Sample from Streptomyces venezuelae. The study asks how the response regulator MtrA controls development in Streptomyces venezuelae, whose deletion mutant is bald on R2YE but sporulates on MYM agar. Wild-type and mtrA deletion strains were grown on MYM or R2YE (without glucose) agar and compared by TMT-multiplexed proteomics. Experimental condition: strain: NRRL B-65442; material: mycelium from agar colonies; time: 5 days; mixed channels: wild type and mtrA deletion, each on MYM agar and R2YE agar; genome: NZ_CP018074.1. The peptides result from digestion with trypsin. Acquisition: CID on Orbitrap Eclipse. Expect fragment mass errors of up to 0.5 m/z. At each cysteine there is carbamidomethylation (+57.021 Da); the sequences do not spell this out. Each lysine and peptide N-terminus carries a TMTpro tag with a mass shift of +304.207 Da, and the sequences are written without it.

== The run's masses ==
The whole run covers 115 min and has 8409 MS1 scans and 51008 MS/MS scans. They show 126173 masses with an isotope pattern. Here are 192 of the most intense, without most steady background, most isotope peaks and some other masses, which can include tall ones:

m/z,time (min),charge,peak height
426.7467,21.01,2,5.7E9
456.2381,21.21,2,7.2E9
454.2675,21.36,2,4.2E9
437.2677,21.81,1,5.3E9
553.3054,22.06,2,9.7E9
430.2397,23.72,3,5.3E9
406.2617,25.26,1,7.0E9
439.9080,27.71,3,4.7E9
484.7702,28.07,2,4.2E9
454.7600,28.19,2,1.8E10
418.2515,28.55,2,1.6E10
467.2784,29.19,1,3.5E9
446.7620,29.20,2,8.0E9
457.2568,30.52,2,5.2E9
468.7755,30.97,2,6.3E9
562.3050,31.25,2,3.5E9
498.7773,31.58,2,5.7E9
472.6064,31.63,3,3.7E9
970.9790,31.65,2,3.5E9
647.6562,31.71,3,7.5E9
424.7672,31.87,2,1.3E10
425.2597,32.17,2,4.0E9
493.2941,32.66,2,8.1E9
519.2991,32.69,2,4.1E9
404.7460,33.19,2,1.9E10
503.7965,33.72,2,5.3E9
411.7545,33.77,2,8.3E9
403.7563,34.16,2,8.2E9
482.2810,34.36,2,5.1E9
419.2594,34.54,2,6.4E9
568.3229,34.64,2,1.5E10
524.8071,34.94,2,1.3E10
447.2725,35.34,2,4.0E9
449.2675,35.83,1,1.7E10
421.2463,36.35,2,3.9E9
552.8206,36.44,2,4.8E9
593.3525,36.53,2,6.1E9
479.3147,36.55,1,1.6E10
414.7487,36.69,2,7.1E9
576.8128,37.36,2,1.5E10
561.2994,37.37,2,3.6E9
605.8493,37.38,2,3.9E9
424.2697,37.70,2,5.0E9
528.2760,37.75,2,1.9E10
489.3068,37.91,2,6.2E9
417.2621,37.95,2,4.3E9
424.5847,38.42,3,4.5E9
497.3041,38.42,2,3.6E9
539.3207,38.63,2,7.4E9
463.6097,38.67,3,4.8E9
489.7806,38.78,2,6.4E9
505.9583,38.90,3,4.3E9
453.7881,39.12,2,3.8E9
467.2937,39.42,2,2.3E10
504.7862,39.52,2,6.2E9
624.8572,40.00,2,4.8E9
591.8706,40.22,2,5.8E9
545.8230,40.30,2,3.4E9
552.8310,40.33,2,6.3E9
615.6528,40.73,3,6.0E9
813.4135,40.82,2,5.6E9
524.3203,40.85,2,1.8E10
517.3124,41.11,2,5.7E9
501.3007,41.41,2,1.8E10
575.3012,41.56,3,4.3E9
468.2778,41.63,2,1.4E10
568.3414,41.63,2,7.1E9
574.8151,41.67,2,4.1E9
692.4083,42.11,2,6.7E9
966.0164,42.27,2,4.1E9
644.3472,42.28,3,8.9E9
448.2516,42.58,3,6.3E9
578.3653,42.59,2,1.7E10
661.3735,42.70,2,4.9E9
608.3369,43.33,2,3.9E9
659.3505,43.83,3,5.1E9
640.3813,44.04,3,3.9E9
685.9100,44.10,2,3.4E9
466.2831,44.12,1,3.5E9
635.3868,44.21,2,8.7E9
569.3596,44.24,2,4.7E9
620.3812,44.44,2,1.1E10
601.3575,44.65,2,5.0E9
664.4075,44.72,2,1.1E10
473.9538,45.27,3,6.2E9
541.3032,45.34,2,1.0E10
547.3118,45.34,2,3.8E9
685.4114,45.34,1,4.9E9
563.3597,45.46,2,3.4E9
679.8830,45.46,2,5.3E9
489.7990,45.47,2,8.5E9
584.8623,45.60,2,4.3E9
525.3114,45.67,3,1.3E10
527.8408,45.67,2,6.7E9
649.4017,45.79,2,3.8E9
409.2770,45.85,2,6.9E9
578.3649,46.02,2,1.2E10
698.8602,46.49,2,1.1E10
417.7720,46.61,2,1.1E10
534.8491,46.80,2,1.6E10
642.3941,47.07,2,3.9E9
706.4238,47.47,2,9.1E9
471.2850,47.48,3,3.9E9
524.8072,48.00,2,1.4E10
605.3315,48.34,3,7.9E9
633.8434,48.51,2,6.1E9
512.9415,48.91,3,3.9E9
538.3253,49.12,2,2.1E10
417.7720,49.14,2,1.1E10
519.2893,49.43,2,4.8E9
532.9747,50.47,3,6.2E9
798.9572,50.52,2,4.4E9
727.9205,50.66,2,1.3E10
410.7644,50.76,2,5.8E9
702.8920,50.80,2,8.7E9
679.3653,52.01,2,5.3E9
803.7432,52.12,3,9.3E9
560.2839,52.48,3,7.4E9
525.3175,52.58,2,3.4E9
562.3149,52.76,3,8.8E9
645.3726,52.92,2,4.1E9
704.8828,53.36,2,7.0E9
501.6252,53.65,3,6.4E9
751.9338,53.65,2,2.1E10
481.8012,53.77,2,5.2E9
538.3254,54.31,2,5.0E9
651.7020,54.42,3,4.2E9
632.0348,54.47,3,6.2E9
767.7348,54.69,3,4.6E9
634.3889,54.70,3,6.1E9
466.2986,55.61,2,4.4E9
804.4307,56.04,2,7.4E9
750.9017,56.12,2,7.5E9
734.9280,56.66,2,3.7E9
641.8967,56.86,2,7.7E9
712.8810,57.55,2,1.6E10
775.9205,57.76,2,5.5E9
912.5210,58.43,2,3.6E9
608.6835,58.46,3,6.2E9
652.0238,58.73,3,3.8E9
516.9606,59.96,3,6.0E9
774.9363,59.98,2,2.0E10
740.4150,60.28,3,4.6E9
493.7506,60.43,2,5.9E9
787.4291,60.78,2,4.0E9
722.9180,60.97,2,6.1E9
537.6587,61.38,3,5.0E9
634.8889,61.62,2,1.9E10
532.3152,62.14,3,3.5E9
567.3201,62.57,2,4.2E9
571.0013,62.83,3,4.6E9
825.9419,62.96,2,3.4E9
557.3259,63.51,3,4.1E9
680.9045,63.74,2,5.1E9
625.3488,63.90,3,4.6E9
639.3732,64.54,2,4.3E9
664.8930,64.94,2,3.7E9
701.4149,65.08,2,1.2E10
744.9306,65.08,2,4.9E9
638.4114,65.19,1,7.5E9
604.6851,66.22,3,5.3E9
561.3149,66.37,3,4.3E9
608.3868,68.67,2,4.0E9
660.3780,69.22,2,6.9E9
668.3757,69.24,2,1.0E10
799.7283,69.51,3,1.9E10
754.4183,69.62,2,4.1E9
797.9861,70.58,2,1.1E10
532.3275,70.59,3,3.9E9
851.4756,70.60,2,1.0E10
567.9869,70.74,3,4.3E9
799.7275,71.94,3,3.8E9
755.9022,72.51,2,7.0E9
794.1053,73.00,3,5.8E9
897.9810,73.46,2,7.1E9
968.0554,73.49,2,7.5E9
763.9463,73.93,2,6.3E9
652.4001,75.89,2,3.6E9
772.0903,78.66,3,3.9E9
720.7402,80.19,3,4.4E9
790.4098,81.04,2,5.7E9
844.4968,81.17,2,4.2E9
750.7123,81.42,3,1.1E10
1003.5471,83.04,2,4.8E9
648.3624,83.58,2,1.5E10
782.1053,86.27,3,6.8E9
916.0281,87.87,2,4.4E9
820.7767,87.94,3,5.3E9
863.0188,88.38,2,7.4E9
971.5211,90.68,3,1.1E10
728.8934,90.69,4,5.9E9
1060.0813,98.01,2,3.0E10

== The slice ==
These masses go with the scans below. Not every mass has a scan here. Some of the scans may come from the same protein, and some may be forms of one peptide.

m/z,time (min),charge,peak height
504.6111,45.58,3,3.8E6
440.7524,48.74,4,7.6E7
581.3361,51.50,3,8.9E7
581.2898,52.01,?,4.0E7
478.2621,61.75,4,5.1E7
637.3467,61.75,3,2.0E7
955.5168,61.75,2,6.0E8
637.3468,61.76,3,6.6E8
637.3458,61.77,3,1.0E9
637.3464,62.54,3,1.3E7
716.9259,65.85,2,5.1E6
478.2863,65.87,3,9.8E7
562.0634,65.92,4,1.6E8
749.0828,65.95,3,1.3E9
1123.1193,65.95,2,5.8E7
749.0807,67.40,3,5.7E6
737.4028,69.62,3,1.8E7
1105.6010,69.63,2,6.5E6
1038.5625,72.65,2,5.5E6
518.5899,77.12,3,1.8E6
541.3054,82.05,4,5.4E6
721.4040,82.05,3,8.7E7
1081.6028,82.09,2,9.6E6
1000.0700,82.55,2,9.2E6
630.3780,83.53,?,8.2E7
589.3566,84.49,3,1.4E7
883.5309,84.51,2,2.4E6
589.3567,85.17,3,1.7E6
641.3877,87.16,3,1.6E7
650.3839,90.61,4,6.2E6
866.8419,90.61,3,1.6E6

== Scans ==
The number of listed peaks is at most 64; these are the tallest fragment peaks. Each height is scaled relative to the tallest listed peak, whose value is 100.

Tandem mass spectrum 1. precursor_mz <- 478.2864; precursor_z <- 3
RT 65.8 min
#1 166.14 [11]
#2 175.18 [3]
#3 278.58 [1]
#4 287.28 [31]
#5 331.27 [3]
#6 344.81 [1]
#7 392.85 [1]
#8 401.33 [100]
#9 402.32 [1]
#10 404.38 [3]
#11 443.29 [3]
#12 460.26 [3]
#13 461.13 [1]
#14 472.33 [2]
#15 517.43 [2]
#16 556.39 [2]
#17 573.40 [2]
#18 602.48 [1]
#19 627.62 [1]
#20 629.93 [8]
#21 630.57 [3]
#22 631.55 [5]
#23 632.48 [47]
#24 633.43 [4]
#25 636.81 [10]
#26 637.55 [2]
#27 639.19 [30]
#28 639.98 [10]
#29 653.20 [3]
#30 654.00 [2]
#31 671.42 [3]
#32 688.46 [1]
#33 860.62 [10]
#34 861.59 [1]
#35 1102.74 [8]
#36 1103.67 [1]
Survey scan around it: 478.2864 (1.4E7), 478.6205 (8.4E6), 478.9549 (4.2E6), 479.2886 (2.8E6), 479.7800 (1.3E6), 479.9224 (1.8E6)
Top hit: VIDIDLERR
Probability: 99%
Peaks accounted for: y1 = 175.18, y2 = 331.27, y2²⁺ = 166.14, y3 = 460.26, y4 = 573.40, y4²⁺ = 287.28, y5 = 688.46, y6²⁺ = 401.33, b1 = 404.38, b2 = 517.43, b3 = 632.48, b5 = 860.62, b7 = 1102.74, b8²⁺ = 629.93, y3-NH3 = 443.29, y5-NH3 = 671.42, y3 isotope = 461.13, b3 isotope = 633.43, b5 isotope = 861.59, b7 isotope = 1103.67

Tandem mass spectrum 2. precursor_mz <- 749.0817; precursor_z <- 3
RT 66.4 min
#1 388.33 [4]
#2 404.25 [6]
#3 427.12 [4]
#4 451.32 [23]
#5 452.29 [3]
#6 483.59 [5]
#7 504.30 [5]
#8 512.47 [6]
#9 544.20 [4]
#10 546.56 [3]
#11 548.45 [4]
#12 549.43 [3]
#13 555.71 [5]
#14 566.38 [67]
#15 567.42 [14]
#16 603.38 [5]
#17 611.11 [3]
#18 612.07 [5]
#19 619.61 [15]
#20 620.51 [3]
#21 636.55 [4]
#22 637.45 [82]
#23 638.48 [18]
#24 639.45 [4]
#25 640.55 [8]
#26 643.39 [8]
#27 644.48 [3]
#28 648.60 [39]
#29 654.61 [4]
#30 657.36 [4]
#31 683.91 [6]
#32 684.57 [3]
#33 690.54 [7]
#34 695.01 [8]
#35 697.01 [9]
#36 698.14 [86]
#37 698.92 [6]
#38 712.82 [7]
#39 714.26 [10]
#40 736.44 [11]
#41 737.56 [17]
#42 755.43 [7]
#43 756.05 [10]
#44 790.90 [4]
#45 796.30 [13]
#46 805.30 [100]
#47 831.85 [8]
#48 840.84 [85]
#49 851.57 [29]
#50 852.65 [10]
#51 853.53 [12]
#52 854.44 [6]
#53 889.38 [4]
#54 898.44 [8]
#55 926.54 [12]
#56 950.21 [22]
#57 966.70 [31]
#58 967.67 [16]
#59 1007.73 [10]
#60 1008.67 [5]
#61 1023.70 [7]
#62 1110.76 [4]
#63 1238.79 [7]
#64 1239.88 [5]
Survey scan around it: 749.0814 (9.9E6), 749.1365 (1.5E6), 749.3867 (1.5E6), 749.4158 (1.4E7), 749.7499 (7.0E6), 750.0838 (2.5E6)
Top hit: VQASYIGSQGVDVADK
Probability: 99%
Peaks accounted for: y1 = 451.32, y2 = 566.38, y3 = 637.45, y4 = 736.44, y5 = 851.57, y7 = 1007.73, y9²⁺ = 612.07, y10²⁺ = 640.55, y11²⁺ = 697.01, b1 = 404.25, b4 = 690.54, b5 = 853.53, b6 = 966.70, b7 = 1023.70, b8 = 1110.76, b9 = 1238.79, b10²⁺ = 648.60, b11²⁺ = 698.14, b12²⁺ = 755.43, b13²⁺ = 805.30, b14²⁺ = 840.84, b15²⁺ = 898.44, y2-H2O = 548.45, b13-H2O²⁺ = 796.30, y1 isotope = 452.29, y2 isotope = 567.42, y3 isotope = 638.48, y5 isotope = 852.65, b5 isotope = 854.44, b6 isotope = 967.67, y7 isotope = 1008.67, b9 isotope = 1239.88

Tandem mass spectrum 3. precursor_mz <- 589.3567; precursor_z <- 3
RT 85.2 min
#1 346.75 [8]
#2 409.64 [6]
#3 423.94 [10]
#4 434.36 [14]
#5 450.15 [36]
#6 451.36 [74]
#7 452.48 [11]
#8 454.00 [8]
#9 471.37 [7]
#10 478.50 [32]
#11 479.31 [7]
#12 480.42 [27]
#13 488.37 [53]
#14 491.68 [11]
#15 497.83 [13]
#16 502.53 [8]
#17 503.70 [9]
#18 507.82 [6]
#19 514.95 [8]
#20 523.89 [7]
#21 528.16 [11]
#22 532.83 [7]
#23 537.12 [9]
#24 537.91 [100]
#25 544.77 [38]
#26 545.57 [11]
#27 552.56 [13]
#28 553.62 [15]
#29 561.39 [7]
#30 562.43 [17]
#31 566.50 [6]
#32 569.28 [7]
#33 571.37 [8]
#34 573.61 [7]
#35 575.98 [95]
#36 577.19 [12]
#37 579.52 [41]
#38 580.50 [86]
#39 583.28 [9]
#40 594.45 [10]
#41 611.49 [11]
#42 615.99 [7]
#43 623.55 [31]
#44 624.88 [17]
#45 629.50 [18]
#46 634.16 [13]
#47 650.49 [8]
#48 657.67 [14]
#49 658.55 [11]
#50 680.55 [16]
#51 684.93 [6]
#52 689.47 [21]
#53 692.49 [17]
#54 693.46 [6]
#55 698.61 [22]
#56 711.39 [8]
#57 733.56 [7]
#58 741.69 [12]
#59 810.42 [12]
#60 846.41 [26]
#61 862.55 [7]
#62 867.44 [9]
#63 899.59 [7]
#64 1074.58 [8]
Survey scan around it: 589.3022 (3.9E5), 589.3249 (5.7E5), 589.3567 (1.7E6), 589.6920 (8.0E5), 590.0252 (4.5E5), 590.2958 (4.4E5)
Top hit: DEIEALVLQK
Probability: 99%
Peaks accounted for: y1 = 451.36, y2 = 579.52, y3 = 692.49, y3²⁺ = 346.75, b5 = 862.55, b7 = 1074.58, b7²⁺ = 537.91, b8²⁺ = 594.45, y1-NH3 = 434.36, y2-H2O = 561.39, y2-NH3 = 562.43, y6²⁺ or b6²⁺ = 488.37, y1 isotope = 452.48, y3 isotope = 693.46

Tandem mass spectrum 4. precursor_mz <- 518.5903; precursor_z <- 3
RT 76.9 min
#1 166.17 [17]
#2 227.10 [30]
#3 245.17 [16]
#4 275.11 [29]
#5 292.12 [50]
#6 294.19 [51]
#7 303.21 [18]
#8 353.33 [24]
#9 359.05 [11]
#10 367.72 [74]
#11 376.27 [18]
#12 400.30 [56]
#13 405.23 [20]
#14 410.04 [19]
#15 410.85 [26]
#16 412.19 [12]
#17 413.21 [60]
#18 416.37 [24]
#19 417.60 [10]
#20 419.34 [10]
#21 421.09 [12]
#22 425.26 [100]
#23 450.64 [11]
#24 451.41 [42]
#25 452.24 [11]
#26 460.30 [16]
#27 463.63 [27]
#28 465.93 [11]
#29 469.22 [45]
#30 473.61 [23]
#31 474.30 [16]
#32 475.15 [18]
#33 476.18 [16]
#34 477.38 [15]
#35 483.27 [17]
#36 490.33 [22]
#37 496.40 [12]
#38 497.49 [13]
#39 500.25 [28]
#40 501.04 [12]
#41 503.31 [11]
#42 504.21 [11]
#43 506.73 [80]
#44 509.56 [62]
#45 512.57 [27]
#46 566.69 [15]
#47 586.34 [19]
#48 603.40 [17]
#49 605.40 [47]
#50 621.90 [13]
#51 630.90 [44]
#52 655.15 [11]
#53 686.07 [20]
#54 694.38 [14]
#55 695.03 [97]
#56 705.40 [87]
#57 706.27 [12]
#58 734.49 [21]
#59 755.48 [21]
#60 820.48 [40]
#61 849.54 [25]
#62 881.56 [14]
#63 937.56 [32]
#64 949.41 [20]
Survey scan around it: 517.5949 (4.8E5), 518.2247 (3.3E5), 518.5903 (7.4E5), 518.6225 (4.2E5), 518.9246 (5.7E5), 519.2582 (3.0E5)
Top hit: ATQEDPWQQF
Probability: 99%
Peaks accounted for: y1 = 166.17, y2 = 294.19, y5 = 705.40, y6 = 820.48, y7 = 949.41, b1 = 376.27, b3 = 605.40, b4 = 734.49, b5 = 849.54, b5²⁺ = 425.26, b8²⁺ = 630.90, b9²⁺ = 695.03, y3-NH3 = 405.23, b5-H2O²⁺ = 416.37, b8-H2O²⁺ = 621.90, b9-H2O²⁺ = 686.07, y5 isotope = 706.27

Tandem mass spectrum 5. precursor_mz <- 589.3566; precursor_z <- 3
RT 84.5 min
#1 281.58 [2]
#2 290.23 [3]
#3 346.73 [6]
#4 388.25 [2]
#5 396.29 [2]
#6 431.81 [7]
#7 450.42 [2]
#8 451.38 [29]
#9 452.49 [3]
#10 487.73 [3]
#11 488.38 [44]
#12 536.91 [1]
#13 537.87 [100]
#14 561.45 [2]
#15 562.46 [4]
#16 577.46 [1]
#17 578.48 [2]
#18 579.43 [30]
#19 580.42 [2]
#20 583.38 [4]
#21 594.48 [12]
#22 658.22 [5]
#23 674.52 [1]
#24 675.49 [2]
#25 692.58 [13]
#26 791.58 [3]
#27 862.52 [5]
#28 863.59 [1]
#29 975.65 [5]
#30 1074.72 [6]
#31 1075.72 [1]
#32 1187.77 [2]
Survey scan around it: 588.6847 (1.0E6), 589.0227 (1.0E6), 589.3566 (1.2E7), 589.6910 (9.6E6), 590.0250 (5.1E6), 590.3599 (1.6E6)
The same precursor as scan 3. The peaks in common include scan 3's b5, b7, b7²⁺, b8²⁺, y1, y2, y3 and y3²⁺.
Top hit: DEIEALVLQK
Probability: 99%
Peaks accounted for: y1 = 451.38, y2 = 579.43, y2²⁺ = 290.23, y3 = 692.58, y3²⁺ = 346.73, b5 = 862.52, b5²⁺ = 431.81, b7 = 1074.72, b7²⁺ = 537.87, b8 = 1187.77, b8²⁺ = 594.48, y2-NH3 = 562.46, y3-NH3 = 675.49, y6²⁺ or b6²⁺ = 488.38, p-H2O³⁺ = 583.38, y1 isotope = 452.49, y2 isotope = 580.42, b5 isotope = 863.59, b7 isotope = 1075.72

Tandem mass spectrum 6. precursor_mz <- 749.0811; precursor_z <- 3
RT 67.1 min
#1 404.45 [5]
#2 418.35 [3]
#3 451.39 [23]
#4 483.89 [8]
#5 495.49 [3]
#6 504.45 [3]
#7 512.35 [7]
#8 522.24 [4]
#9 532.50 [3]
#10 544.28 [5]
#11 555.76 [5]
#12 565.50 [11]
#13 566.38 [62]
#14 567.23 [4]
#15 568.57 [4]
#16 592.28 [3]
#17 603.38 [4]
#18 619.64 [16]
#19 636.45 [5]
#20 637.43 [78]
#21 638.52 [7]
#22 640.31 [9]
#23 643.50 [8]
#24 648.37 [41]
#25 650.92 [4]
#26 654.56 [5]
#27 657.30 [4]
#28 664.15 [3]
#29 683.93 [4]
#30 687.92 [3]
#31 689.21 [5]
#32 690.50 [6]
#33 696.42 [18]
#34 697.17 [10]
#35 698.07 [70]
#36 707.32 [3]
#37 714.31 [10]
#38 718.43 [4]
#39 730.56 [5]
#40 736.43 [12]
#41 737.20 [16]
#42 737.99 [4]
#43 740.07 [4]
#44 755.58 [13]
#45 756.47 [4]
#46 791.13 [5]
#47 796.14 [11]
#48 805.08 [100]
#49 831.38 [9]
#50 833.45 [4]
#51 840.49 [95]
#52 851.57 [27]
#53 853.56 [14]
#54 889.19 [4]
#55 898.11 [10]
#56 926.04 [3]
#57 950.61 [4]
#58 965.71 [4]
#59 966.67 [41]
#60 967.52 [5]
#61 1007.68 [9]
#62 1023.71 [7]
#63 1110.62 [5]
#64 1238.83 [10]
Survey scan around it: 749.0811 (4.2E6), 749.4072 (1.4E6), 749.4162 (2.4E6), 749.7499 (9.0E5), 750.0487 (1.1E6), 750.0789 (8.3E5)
The same precursor as scan 2. Shared peaks include that scan's y1, y2, y3, y4, y5, y7, y10²⁺ and y11²⁺.
Top hit: VQASYIGSQGVDVADK
Probability: 99%
Peaks accounted for: y1 = 451.39, y2 = 566.38, y3 = 637.43, y4 = 736.43, y5 = 851.57, y6 = 950.61, y7 = 1007.68, y8²⁺ = 568.57, y10²⁺ = 640.31, y11²⁺ = 697.17, b1 = 404.45, b2 = 532.50, b4 = 690.50, b5 = 853.56, b6 = 966.67, b7 = 1023.71, b8 = 1110.62, b9 = 1238.83, b10²⁺ = 648.37, b11²⁺ = 698.07, b12²⁺ = 755.58, b13²⁺ = 805.08, b14²⁺ = 840.49, b15²⁺ = 898.11, b13-H2O²⁺ = 796.14, y2 isotope = 567.23, y3 isotope = 638.52, b6 isotope = 967.52

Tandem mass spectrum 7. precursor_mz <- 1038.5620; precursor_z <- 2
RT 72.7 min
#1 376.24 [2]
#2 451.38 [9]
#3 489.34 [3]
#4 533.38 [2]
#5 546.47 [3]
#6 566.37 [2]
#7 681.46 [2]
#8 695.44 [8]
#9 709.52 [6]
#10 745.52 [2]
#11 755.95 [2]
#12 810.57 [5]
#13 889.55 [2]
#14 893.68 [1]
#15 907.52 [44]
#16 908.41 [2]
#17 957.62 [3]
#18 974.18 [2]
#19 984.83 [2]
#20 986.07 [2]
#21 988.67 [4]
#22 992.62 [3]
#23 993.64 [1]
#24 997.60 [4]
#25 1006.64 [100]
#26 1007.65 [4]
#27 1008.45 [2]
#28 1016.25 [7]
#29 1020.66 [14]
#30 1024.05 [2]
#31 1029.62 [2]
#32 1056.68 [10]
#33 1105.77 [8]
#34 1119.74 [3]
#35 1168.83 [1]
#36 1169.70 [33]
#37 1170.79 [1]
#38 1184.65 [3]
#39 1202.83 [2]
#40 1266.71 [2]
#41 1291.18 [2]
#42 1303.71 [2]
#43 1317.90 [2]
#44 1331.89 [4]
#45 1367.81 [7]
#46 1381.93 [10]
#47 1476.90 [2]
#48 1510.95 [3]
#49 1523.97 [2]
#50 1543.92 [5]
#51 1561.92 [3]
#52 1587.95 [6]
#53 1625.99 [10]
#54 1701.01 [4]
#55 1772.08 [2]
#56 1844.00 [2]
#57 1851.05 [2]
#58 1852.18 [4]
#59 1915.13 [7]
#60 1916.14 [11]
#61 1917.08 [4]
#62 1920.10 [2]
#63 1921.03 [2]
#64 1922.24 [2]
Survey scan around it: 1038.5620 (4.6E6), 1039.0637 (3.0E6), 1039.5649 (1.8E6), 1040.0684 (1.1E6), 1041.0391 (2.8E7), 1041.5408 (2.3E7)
Top hit: ALGYTM[Oxidation]VLPDEDK
Probability: 99%
Peaks accounted for: y1 = 451.38, y3 = 695.44, y5 = 907.52, y6 = 1020.66, y7 = 1119.74, y9 = 1367.81, y11 = 1587.95, y12 = 1701.01, b2 = 489.34, b3 = 546.47, b4 = 709.52, b6 = 957.62, b7 = 1056.68, b8 = 1169.70, b10 = 1381.93, b11 = 1510.95, b12 = 1625.99, y5 isotope = 908.41, b8 isotope = 1170.79

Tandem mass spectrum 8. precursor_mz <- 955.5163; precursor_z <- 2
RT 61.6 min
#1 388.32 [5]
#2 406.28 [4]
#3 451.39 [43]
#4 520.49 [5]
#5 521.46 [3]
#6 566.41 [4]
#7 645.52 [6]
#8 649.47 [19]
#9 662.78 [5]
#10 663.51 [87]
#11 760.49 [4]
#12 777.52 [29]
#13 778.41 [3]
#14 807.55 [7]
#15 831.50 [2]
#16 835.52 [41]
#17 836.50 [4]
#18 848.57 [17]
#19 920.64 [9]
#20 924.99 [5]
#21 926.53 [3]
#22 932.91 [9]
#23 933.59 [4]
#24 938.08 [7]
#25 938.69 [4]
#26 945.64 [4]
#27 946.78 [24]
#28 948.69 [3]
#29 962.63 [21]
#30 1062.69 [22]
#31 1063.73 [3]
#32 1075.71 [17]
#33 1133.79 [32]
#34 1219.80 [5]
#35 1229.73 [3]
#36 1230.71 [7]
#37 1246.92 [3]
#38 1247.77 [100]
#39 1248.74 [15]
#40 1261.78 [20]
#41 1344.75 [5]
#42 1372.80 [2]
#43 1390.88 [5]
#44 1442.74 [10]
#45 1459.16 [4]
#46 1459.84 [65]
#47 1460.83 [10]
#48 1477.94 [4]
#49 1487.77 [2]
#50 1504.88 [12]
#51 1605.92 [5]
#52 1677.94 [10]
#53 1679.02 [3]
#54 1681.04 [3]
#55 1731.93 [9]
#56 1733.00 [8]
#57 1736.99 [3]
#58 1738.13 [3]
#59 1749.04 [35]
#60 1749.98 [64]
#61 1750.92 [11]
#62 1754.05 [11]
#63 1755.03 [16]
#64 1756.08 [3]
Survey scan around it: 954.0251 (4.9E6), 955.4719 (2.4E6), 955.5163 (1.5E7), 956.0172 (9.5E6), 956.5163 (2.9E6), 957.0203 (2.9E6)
Top hit: TNEWINANPDK
Probability: 99%
Peaks accounted for: y1 = 451.39, y2 = 566.41, y3 = 663.51, y4 = 777.52, y5 = 848.57, y6 = 962.63, y7 = 1075.71, y8 = 1261.78, y9 = 1390.88, y10 = 1504.88, b1 = 406.28, b2 = 520.49, b3 = 649.47, b4 = 835.52, b5 = 948.69, b6 = 1062.69, b7 = 1133.79, b8 = 1247.77, b9 = 1344.75, b10 = 1459.84, y3-H2O = 645.52, y4-NH3 = 760.49, y5-NH3 = 831.50, y6-NH3 = 945.64, y9-H2O = 1372.80, y10-NH3 = 1487.77, b8-H2O = 1229.73, b8-NH3 = 1230.71, b10-NH3 = 1442.74, a4 = 807.55, a5 = 920.64, a8 = 1219.80, p-H2O²⁺ = 946.78, y4 isotope = 778.41, b4 isotope = 836.50, b6 isotope = 1063.73, b8 isotope = 1248.74, b10 isotope = 1460.83

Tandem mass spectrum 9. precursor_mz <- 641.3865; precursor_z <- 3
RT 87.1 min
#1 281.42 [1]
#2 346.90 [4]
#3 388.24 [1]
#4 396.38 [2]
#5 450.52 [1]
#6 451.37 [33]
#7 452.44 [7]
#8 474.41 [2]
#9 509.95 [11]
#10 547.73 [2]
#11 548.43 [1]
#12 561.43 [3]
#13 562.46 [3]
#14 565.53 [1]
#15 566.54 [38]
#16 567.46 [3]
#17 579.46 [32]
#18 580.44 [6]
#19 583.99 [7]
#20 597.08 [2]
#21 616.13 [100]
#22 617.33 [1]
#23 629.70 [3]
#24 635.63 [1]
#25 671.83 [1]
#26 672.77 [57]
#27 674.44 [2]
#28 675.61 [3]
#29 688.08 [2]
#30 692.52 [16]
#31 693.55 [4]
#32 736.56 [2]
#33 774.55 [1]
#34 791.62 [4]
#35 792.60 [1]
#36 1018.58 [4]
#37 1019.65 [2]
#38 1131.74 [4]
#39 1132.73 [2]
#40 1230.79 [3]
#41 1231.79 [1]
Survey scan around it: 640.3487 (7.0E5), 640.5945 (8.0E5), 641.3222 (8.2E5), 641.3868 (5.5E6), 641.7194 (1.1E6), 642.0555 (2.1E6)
Relative to scan 3, the neutral mass is about 156.09 Da heavier. Recurring here: that scan's y1, y2, y3 and y3²⁺. Shifted by that mass, divided by the ion's charge: scan 3's b5 to 1018.58 (b7 here), b7 to 1230.79 (b9 here), b7²⁺ to 616.13 (b9²⁺ here), b8²⁺ to 672.77 (b10²⁺ here).
Top hit: VGDEIEALVLQK
Probability: 90%
Peaks accounted for: y1 = 451.37, y2 = 579.46, y3 = 692.52, y3²⁺ = 346.90, y4 = 791.62, b7 = 1018.58, b7²⁺ = 509.95, b8 = 1131.74, b8²⁺ = 566.54, b9 = 1230.79, b9²⁺ = 616.13, b10²⁺ = 672.77, b11²⁺ = 736.56, y2-H2O = 561.43, y3-NH3 = 675.61, y1 isotope = 452.44, y2 isotope = 580.44, y3 isotope = 693.55, y4 isotope = 792.60, b7 isotope = 1019.65, b8 isotope = 1132.73, b9 isotope = 1231.79

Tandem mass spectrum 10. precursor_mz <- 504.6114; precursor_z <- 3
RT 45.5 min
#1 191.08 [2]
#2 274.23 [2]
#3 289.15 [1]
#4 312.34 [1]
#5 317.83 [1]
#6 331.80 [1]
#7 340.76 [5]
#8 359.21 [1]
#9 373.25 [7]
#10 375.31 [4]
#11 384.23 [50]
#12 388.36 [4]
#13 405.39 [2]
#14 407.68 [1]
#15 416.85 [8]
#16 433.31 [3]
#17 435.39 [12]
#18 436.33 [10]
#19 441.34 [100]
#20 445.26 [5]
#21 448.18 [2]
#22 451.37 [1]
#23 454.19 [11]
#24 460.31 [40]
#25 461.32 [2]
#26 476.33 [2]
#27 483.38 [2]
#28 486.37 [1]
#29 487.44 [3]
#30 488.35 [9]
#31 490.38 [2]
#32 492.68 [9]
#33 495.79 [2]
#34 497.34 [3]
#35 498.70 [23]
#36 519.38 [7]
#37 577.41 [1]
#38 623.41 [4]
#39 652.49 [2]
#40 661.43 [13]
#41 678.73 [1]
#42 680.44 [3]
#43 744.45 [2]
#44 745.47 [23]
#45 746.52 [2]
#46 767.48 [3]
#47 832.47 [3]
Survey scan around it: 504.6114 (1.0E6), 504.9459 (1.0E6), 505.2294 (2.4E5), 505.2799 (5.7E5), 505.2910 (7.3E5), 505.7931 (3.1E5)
Top hit: VDPESGKGD
Probability: 99%
Peaks accounted for: y2 = 191.08, y3 = 623.41, y4 = 680.44, y4²⁺ = 340.76, y5 = 767.48, y5²⁺ = 384.23, y7²⁺ = 497.34, b2 = 519.38, b4 = 745.47, b4²⁺ = 373.25, b5 = 832.47, b5²⁺ = 416.85, b6²⁺ = 445.26, b7²⁺ = 661.43, y5-H2O²⁺ = 375.31, y7-H2O²⁺ = 488.35, p-H2O³⁺ = 498.70, b4 isotope = 746.52

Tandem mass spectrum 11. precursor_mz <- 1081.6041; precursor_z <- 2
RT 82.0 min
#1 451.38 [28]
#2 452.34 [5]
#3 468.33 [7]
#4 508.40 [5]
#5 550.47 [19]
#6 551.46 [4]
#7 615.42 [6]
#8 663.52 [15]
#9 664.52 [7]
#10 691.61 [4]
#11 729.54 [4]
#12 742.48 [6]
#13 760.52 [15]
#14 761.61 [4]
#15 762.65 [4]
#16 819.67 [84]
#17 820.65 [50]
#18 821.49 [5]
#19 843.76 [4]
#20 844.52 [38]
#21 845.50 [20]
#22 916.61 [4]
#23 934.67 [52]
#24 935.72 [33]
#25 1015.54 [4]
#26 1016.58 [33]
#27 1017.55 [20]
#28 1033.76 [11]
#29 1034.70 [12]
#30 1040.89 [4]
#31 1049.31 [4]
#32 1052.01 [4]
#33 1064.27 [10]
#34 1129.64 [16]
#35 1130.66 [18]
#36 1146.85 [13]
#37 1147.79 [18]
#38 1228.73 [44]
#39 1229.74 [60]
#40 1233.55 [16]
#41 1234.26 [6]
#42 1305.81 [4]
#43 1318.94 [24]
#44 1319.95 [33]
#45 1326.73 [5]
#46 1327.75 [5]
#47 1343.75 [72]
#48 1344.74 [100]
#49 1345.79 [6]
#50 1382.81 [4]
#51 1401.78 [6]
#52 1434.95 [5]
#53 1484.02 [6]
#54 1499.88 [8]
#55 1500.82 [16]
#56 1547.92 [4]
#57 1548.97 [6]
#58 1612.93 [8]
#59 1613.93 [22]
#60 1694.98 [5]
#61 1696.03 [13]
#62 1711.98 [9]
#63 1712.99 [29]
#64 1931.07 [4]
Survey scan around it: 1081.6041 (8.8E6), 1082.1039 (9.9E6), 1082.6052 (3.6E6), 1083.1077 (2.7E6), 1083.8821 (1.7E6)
Top hit: YFNDGDIVDGVIVK
Probability: 99%
Peaks accounted for: y1 = 451.38, y2 = 550.47, y3 = 663.52, y4 = 762.65, y5 = 819.67, y6 = 934.67, y7 = 1033.76, y8 = 1146.85, y10 = 1318.94, y12 = 1547.92, b1 = 468.33, b2 = 615.42, b3 = 729.54, b4 = 844.52, b6 = 1016.58, b7 = 1129.64, b8 = 1228.73, b9 = 1343.75, b11 = 1499.88, b12 = 1612.93, b13 = 1711.98, y6-H2O = 916.61, y7-H2O²⁺ = 508.40, b9-NH3 = 1326.73, b10-H2O = 1382.81, y1 isotope = 452.34, y2 isotope = 551.46, y3 isotope = 664.52, y5 isotope = 820.65, b4 isotope = 845.50, y6 isotope = 935.72, b6 isotope = 1017.55, b9-NH3 isotope = 1327.75

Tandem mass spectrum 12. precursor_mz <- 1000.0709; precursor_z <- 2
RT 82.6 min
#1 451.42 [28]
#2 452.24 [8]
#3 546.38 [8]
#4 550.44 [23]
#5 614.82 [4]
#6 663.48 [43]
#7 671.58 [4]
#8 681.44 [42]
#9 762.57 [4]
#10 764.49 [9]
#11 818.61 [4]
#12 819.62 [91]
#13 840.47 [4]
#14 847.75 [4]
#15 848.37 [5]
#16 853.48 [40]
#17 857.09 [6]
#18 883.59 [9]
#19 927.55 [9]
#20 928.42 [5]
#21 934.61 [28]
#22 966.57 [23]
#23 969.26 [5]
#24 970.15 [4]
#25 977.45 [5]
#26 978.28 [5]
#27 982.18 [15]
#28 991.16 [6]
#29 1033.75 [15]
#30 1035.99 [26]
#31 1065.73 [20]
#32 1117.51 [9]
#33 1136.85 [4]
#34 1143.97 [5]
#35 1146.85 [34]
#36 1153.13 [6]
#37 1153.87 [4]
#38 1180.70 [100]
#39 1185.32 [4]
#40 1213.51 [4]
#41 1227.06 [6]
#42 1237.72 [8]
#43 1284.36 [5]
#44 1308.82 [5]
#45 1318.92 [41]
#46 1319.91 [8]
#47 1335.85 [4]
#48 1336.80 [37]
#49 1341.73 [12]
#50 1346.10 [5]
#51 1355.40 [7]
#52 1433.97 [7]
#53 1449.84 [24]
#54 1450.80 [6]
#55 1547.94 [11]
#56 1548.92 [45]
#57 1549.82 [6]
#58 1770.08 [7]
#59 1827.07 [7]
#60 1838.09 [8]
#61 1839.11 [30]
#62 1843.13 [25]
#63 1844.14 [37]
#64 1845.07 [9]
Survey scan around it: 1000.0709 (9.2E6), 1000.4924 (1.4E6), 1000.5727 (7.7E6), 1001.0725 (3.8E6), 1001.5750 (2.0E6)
Relative to scan 11, the neutral mass is about 163.07 Da lighter. Shared peaks include scan 11's y3, y4, y5, y6, y7, y8, y10 and y12. Shifted by that mass: that scan's b4 to 681.44 (b3 here), b6 to 853.48 (b5 here), b7 to 966.57 (b6 here), b8 to 1065.73 (b7 here), b9 to 1180.70 (b8 here).
Top hit: FNDGDIVDGVIVK
Probability: 99%
Peaks accounted for: y1 = 451.42, y2 = 550.44, y3 = 663.48, y4 = 762.57, y5 = 819.62, y6 = 934.61, y7 = 1033.75, y8 = 1146.85, y10 = 1318.92, y11 = 1433.97, y12 = 1547.94, b3 = 681.44, b5 = 853.48, b6 = 966.57, b7 = 1065.73, b8 = 1180.70, b9 = 1237.72, b10 = 1336.80, b11 = 1449.84, b12 = 1548.92, a10 = 1308.82, p-H2O²⁺ = 991.16, y1 isotope = 452.24, y10 isotope = 1319.91, b11 isotope = 1450.80, b12 isotope = 1549.82

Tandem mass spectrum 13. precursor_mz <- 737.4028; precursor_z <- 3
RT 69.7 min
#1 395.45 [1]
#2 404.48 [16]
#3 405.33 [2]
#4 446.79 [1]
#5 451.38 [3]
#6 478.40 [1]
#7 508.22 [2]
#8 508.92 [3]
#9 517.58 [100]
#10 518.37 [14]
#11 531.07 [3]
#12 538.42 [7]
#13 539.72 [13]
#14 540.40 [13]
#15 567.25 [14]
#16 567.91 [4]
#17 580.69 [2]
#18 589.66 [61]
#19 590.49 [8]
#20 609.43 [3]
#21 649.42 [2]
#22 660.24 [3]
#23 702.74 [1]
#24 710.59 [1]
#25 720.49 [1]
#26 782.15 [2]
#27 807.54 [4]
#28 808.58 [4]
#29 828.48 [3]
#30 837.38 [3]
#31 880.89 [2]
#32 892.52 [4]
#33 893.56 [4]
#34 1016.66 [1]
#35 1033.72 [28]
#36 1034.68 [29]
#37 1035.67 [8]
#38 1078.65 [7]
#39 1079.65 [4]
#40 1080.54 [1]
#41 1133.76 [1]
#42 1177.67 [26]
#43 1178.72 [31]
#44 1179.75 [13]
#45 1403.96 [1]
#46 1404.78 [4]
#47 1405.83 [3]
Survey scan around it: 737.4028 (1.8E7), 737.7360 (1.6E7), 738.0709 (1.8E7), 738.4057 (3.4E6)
Top hit: SGSIDGAWVPEPTASK
Probability: 85%
Runners-up: SGSLDGAWVPEPTASK 15%
I/L variants: identical fragment masses.
Peaks accounted for, assuming the first: y1 = 451.38, y2 = 538.42, y3 = 609.43, y5 = 807.54, y5²⁺ = 404.48, y7 = 1033.72, y7²⁺ = 517.58, y8²⁺ = 567.25, y9²⁺ = 660.24, b4 = 649.42, b7 = 892.52, b8 = 1078.65, b8²⁺ = 539.72, b9 = 1177.67, b9²⁺ = 589.66, b8-H2O²⁺ = 531.07, b8 isotope = 1079.65

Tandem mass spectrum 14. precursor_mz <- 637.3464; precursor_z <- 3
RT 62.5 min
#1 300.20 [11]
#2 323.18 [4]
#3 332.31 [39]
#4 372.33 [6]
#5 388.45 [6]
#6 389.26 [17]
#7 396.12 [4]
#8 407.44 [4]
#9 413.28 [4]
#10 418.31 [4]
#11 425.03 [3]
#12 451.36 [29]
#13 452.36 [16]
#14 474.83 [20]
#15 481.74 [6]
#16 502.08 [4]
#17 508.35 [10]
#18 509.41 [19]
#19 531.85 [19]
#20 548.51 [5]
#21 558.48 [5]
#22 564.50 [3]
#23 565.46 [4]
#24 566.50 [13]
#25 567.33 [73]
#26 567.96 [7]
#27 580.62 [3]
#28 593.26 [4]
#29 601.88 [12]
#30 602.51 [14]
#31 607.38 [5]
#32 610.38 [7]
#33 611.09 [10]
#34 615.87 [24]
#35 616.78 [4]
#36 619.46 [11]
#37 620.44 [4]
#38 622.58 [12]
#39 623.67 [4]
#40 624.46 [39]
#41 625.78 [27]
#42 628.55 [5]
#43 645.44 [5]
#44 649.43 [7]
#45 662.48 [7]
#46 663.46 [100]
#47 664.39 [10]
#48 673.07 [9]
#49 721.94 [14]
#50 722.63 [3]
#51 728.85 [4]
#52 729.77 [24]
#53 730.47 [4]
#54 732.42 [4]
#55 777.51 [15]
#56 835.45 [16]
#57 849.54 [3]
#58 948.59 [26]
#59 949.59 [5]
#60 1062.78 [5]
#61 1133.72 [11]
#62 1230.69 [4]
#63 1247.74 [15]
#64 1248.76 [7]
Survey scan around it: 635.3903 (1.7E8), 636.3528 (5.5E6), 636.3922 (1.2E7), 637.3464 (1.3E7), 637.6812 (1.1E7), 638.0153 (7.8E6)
The same neutral mass as scan 8, at another charge. Recurring here: that scan's b4, b5, b7, b8, y1, y2, y3 and y4.
Top hit: TNEWINANPDK
Probability: 99%
Peaks accounted for: y1 = 451.36, y2 = 566.50, y3 = 663.46, y3²⁺ = 332.31, y4 = 777.51, y4²⁺ = 389.26, y5²⁺ = 425.03, y6²⁺ = 481.74, b3 = 649.43, b4 = 835.45, b5 = 948.59, b5²⁺ = 474.83, b6²⁺ = 531.85, b7 = 1133.72, b7²⁺ = 567.33, b8 = 1247.74, b8²⁺ = 624.46, b9²⁺ = 673.07, b10²⁺ = 730.47, y3-H2O = 645.44, y8-H2O²⁺ = 622.58, b7-H2O²⁺ = 558.48, b8-NH3 = 1230.69, y3 isotope = 664.39, b5 isotope = 949.59, b8 isotope = 1248.76

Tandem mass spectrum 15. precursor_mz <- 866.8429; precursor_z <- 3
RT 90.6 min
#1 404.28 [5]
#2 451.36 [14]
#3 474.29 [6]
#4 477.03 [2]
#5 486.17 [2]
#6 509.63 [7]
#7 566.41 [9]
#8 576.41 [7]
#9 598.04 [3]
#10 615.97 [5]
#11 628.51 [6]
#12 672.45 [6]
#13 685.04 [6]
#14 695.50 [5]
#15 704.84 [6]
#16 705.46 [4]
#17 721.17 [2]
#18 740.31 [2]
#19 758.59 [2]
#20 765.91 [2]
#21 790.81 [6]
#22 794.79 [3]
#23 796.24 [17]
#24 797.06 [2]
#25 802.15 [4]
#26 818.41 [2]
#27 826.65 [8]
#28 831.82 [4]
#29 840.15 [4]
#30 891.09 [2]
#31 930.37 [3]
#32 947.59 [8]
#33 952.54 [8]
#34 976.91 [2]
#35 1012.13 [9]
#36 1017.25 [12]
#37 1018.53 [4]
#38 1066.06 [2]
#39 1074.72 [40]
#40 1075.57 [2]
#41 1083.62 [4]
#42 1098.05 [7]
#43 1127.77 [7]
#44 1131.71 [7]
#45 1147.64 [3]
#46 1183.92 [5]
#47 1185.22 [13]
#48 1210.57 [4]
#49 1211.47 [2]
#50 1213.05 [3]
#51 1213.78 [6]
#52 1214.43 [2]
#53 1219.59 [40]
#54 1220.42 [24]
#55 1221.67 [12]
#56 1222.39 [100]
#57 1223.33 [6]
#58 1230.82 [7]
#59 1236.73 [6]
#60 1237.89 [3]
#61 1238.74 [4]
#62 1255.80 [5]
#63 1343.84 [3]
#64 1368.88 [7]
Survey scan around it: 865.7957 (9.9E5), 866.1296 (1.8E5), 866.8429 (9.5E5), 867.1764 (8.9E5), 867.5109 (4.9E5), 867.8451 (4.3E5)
Compared with scan 9, this peptide measures about 676.37 Da heavier. Recurring here: scan 9's b7, b8, b9, b9²⁺, b10²⁺ and y1. Shifted by that mass, divided by the ion's charge: scan 9's b11²⁺ to 1074.72 (b14²⁺ here), y2 to 1255.80 (y5 here), y3 to 1368.88 (y6 here), y3²⁺ to 685.04 (y6²⁺ here).
Top hit: VGDEIEALVLQKEDK
Probability: 99%
Peaks accounted for: y1 = 451.36, y2 = 566.41, y3 = 695.50, y4 = 1127.77, y5 = 1255.80, y6 = 1368.88, y6²⁺ = 685.04, y9²⁺ = 826.65, y10²⁺ = 891.09, y12²⁺ = 1012.13, b1 = 404.28, b3 = 576.41, b4 = 705.46, b6 = 947.59, b7 = 1018.53, b8 = 1131.71, b9 = 1230.82, b9²⁺ = 615.97, b10 = 1343.84, b10²⁺ = 672.45, b13²⁺ = 1017.25, b14²⁺ = 1074.72

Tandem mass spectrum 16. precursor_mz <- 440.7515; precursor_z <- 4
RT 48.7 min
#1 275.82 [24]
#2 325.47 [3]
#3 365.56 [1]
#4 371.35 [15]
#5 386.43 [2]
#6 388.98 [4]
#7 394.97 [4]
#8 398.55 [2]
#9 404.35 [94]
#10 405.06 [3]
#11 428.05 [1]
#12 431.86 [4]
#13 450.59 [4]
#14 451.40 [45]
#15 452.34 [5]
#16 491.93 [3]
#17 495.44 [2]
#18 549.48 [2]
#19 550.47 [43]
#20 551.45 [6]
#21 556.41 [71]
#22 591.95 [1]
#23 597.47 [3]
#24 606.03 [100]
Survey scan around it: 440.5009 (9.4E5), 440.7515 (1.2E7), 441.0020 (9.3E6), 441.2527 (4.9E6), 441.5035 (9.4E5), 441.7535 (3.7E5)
Top hit: HDVDPNEVVK
Probability: 99%
Peaks accounted for: y1 = 451.40, y2 = 550.47, y2²⁺ = 275.82, b6²⁺ = 491.93, b7²⁺ = 556.41, b8²⁺ = 606.03, y1 isotope = 452.34, y2 isotope = 551.45

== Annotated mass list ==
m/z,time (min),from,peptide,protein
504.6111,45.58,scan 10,VDPESGKGD,Sulfate ABC transporter substrate-binding protein (A0A5P2CXE9)
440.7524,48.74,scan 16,HDVDPNEVVK,Small ribosomal subunit protein bS1 (A0A5P2AX31)
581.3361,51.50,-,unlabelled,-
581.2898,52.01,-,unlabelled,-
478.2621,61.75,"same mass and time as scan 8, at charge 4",TNEWINANPDK,Sulfate ABC transporter substrate-binding protein (A0A5P2CXE9)
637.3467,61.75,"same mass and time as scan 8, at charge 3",TNEWINANPDK,Sulfate ABC transporter substrate-binding protein (A0A5P2CXE9)
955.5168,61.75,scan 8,TNEWINANPDK,Sulfate ABC transporter substrate-binding protein (A0A5P2CXE9)
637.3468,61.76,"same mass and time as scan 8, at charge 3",TNEWINANPDK,Sulfate ABC transporter substrate-binding protein (A0A5P2CXE9)
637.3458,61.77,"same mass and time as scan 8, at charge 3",TNEWINANPDK,Sulfate ABC transporter substrate-binding protein (A0A5P2CXE9)
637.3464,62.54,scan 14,TNEWINANPDK,Sulfate ABC transporter substrate-binding protein (A0A5P2CXE9)
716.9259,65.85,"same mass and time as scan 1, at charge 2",VIDIDLERR,Small ribosomal subunit protein bS1 (A0A5P2AX31)
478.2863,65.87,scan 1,VIDIDLERR,Small ribosomal subunit protein bS1 (A0A5P2AX31)
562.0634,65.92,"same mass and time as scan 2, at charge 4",VQASYIGSQGVDVADK,ftsH
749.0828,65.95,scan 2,VQASYIGSQGVDVADK,ftsH
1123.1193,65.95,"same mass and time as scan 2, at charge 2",VQASYIGSQGVDVADK,ftsH
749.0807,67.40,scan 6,VQASYIGSQGVDVADK,ftsH
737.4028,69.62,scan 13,SGSIDGAWVPEPTASK,Sulfate ABC transporter substrate-binding protein (A0A5P2CXE9)
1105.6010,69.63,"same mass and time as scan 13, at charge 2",SGSIDGAWVPEPTASK,Sulfate ABC transporter substrate-binding protein (A0A5P2CXE9)
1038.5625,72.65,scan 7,ALGYTM[Oxidation]VLPDEDK,a variant or close relative of ftsH
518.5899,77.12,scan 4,ATQEDPWQQF,Small ribosomal subunit protein bS1 (A0A5P2AX31)
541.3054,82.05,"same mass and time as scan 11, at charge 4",YFNDGDIVDGVIVK,Small ribosomal subunit protein bS1 (A0A5P2AX31)
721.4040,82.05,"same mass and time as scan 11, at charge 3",YFNDGDIVDGVIVK,Small ribosomal subunit protein bS1 (A0A5P2AX31)
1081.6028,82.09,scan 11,YFNDGDIVDGVIVK,Small ribosomal subunit protein bS1 (A0A5P2AX31)
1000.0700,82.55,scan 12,FNDGDIVDGVIVK,Small ribosomal subunit protein bS1 (A0A5P2AX31)
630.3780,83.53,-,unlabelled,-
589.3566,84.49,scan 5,DEIEALVLQK,Small ribosomal subunit protein bS1 (A0A5P2AX31)
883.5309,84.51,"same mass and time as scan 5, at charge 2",DEIEALVLQK,Small ribosomal subunit protein bS1 (A0A5P2AX31)
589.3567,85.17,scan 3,DEIEALVLQK,Small ribosomal subunit protein bS1 (A0A5P2AX31)
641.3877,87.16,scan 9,VGDEIEALVLQK,Small ribosomal subunit protein bS1 (A0A5P2AX31)
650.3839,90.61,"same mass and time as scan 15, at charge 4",VGDEIEALVLQKEDK,Small ribosomal subunit protein bS1 (A0A5P2AX31)
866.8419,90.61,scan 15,VGDEIEALVLQKEDK,Small ribosomal subunit protein bS1 (A0A5P2AX31)

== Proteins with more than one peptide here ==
- Scans 1, 3, 4, 5, 9, 11, 12, 15 and 16: 8 peptides of Small ribosomal subunit protein bS1 (DEJ46_29925, A0A5P2AX31). These scans cover residues 37-50, 77-101, 283-292 and 353-361 of its 503 residues.
- Scans 2, 6 and 7: 2 peptides of ATP-dependent zinc metalloprotease FtsH (ftsH, A0A5P2ATU7) or of its close relatives.
- Scans 8, 10, 13 and 14: 3 peptides of Sulfate ABC transporter substrate-binding protein (DEJ50_06765, A0A5P2CXE9). These scans cover residues 197-205, 222-237 and 287-297 of its 384 residues.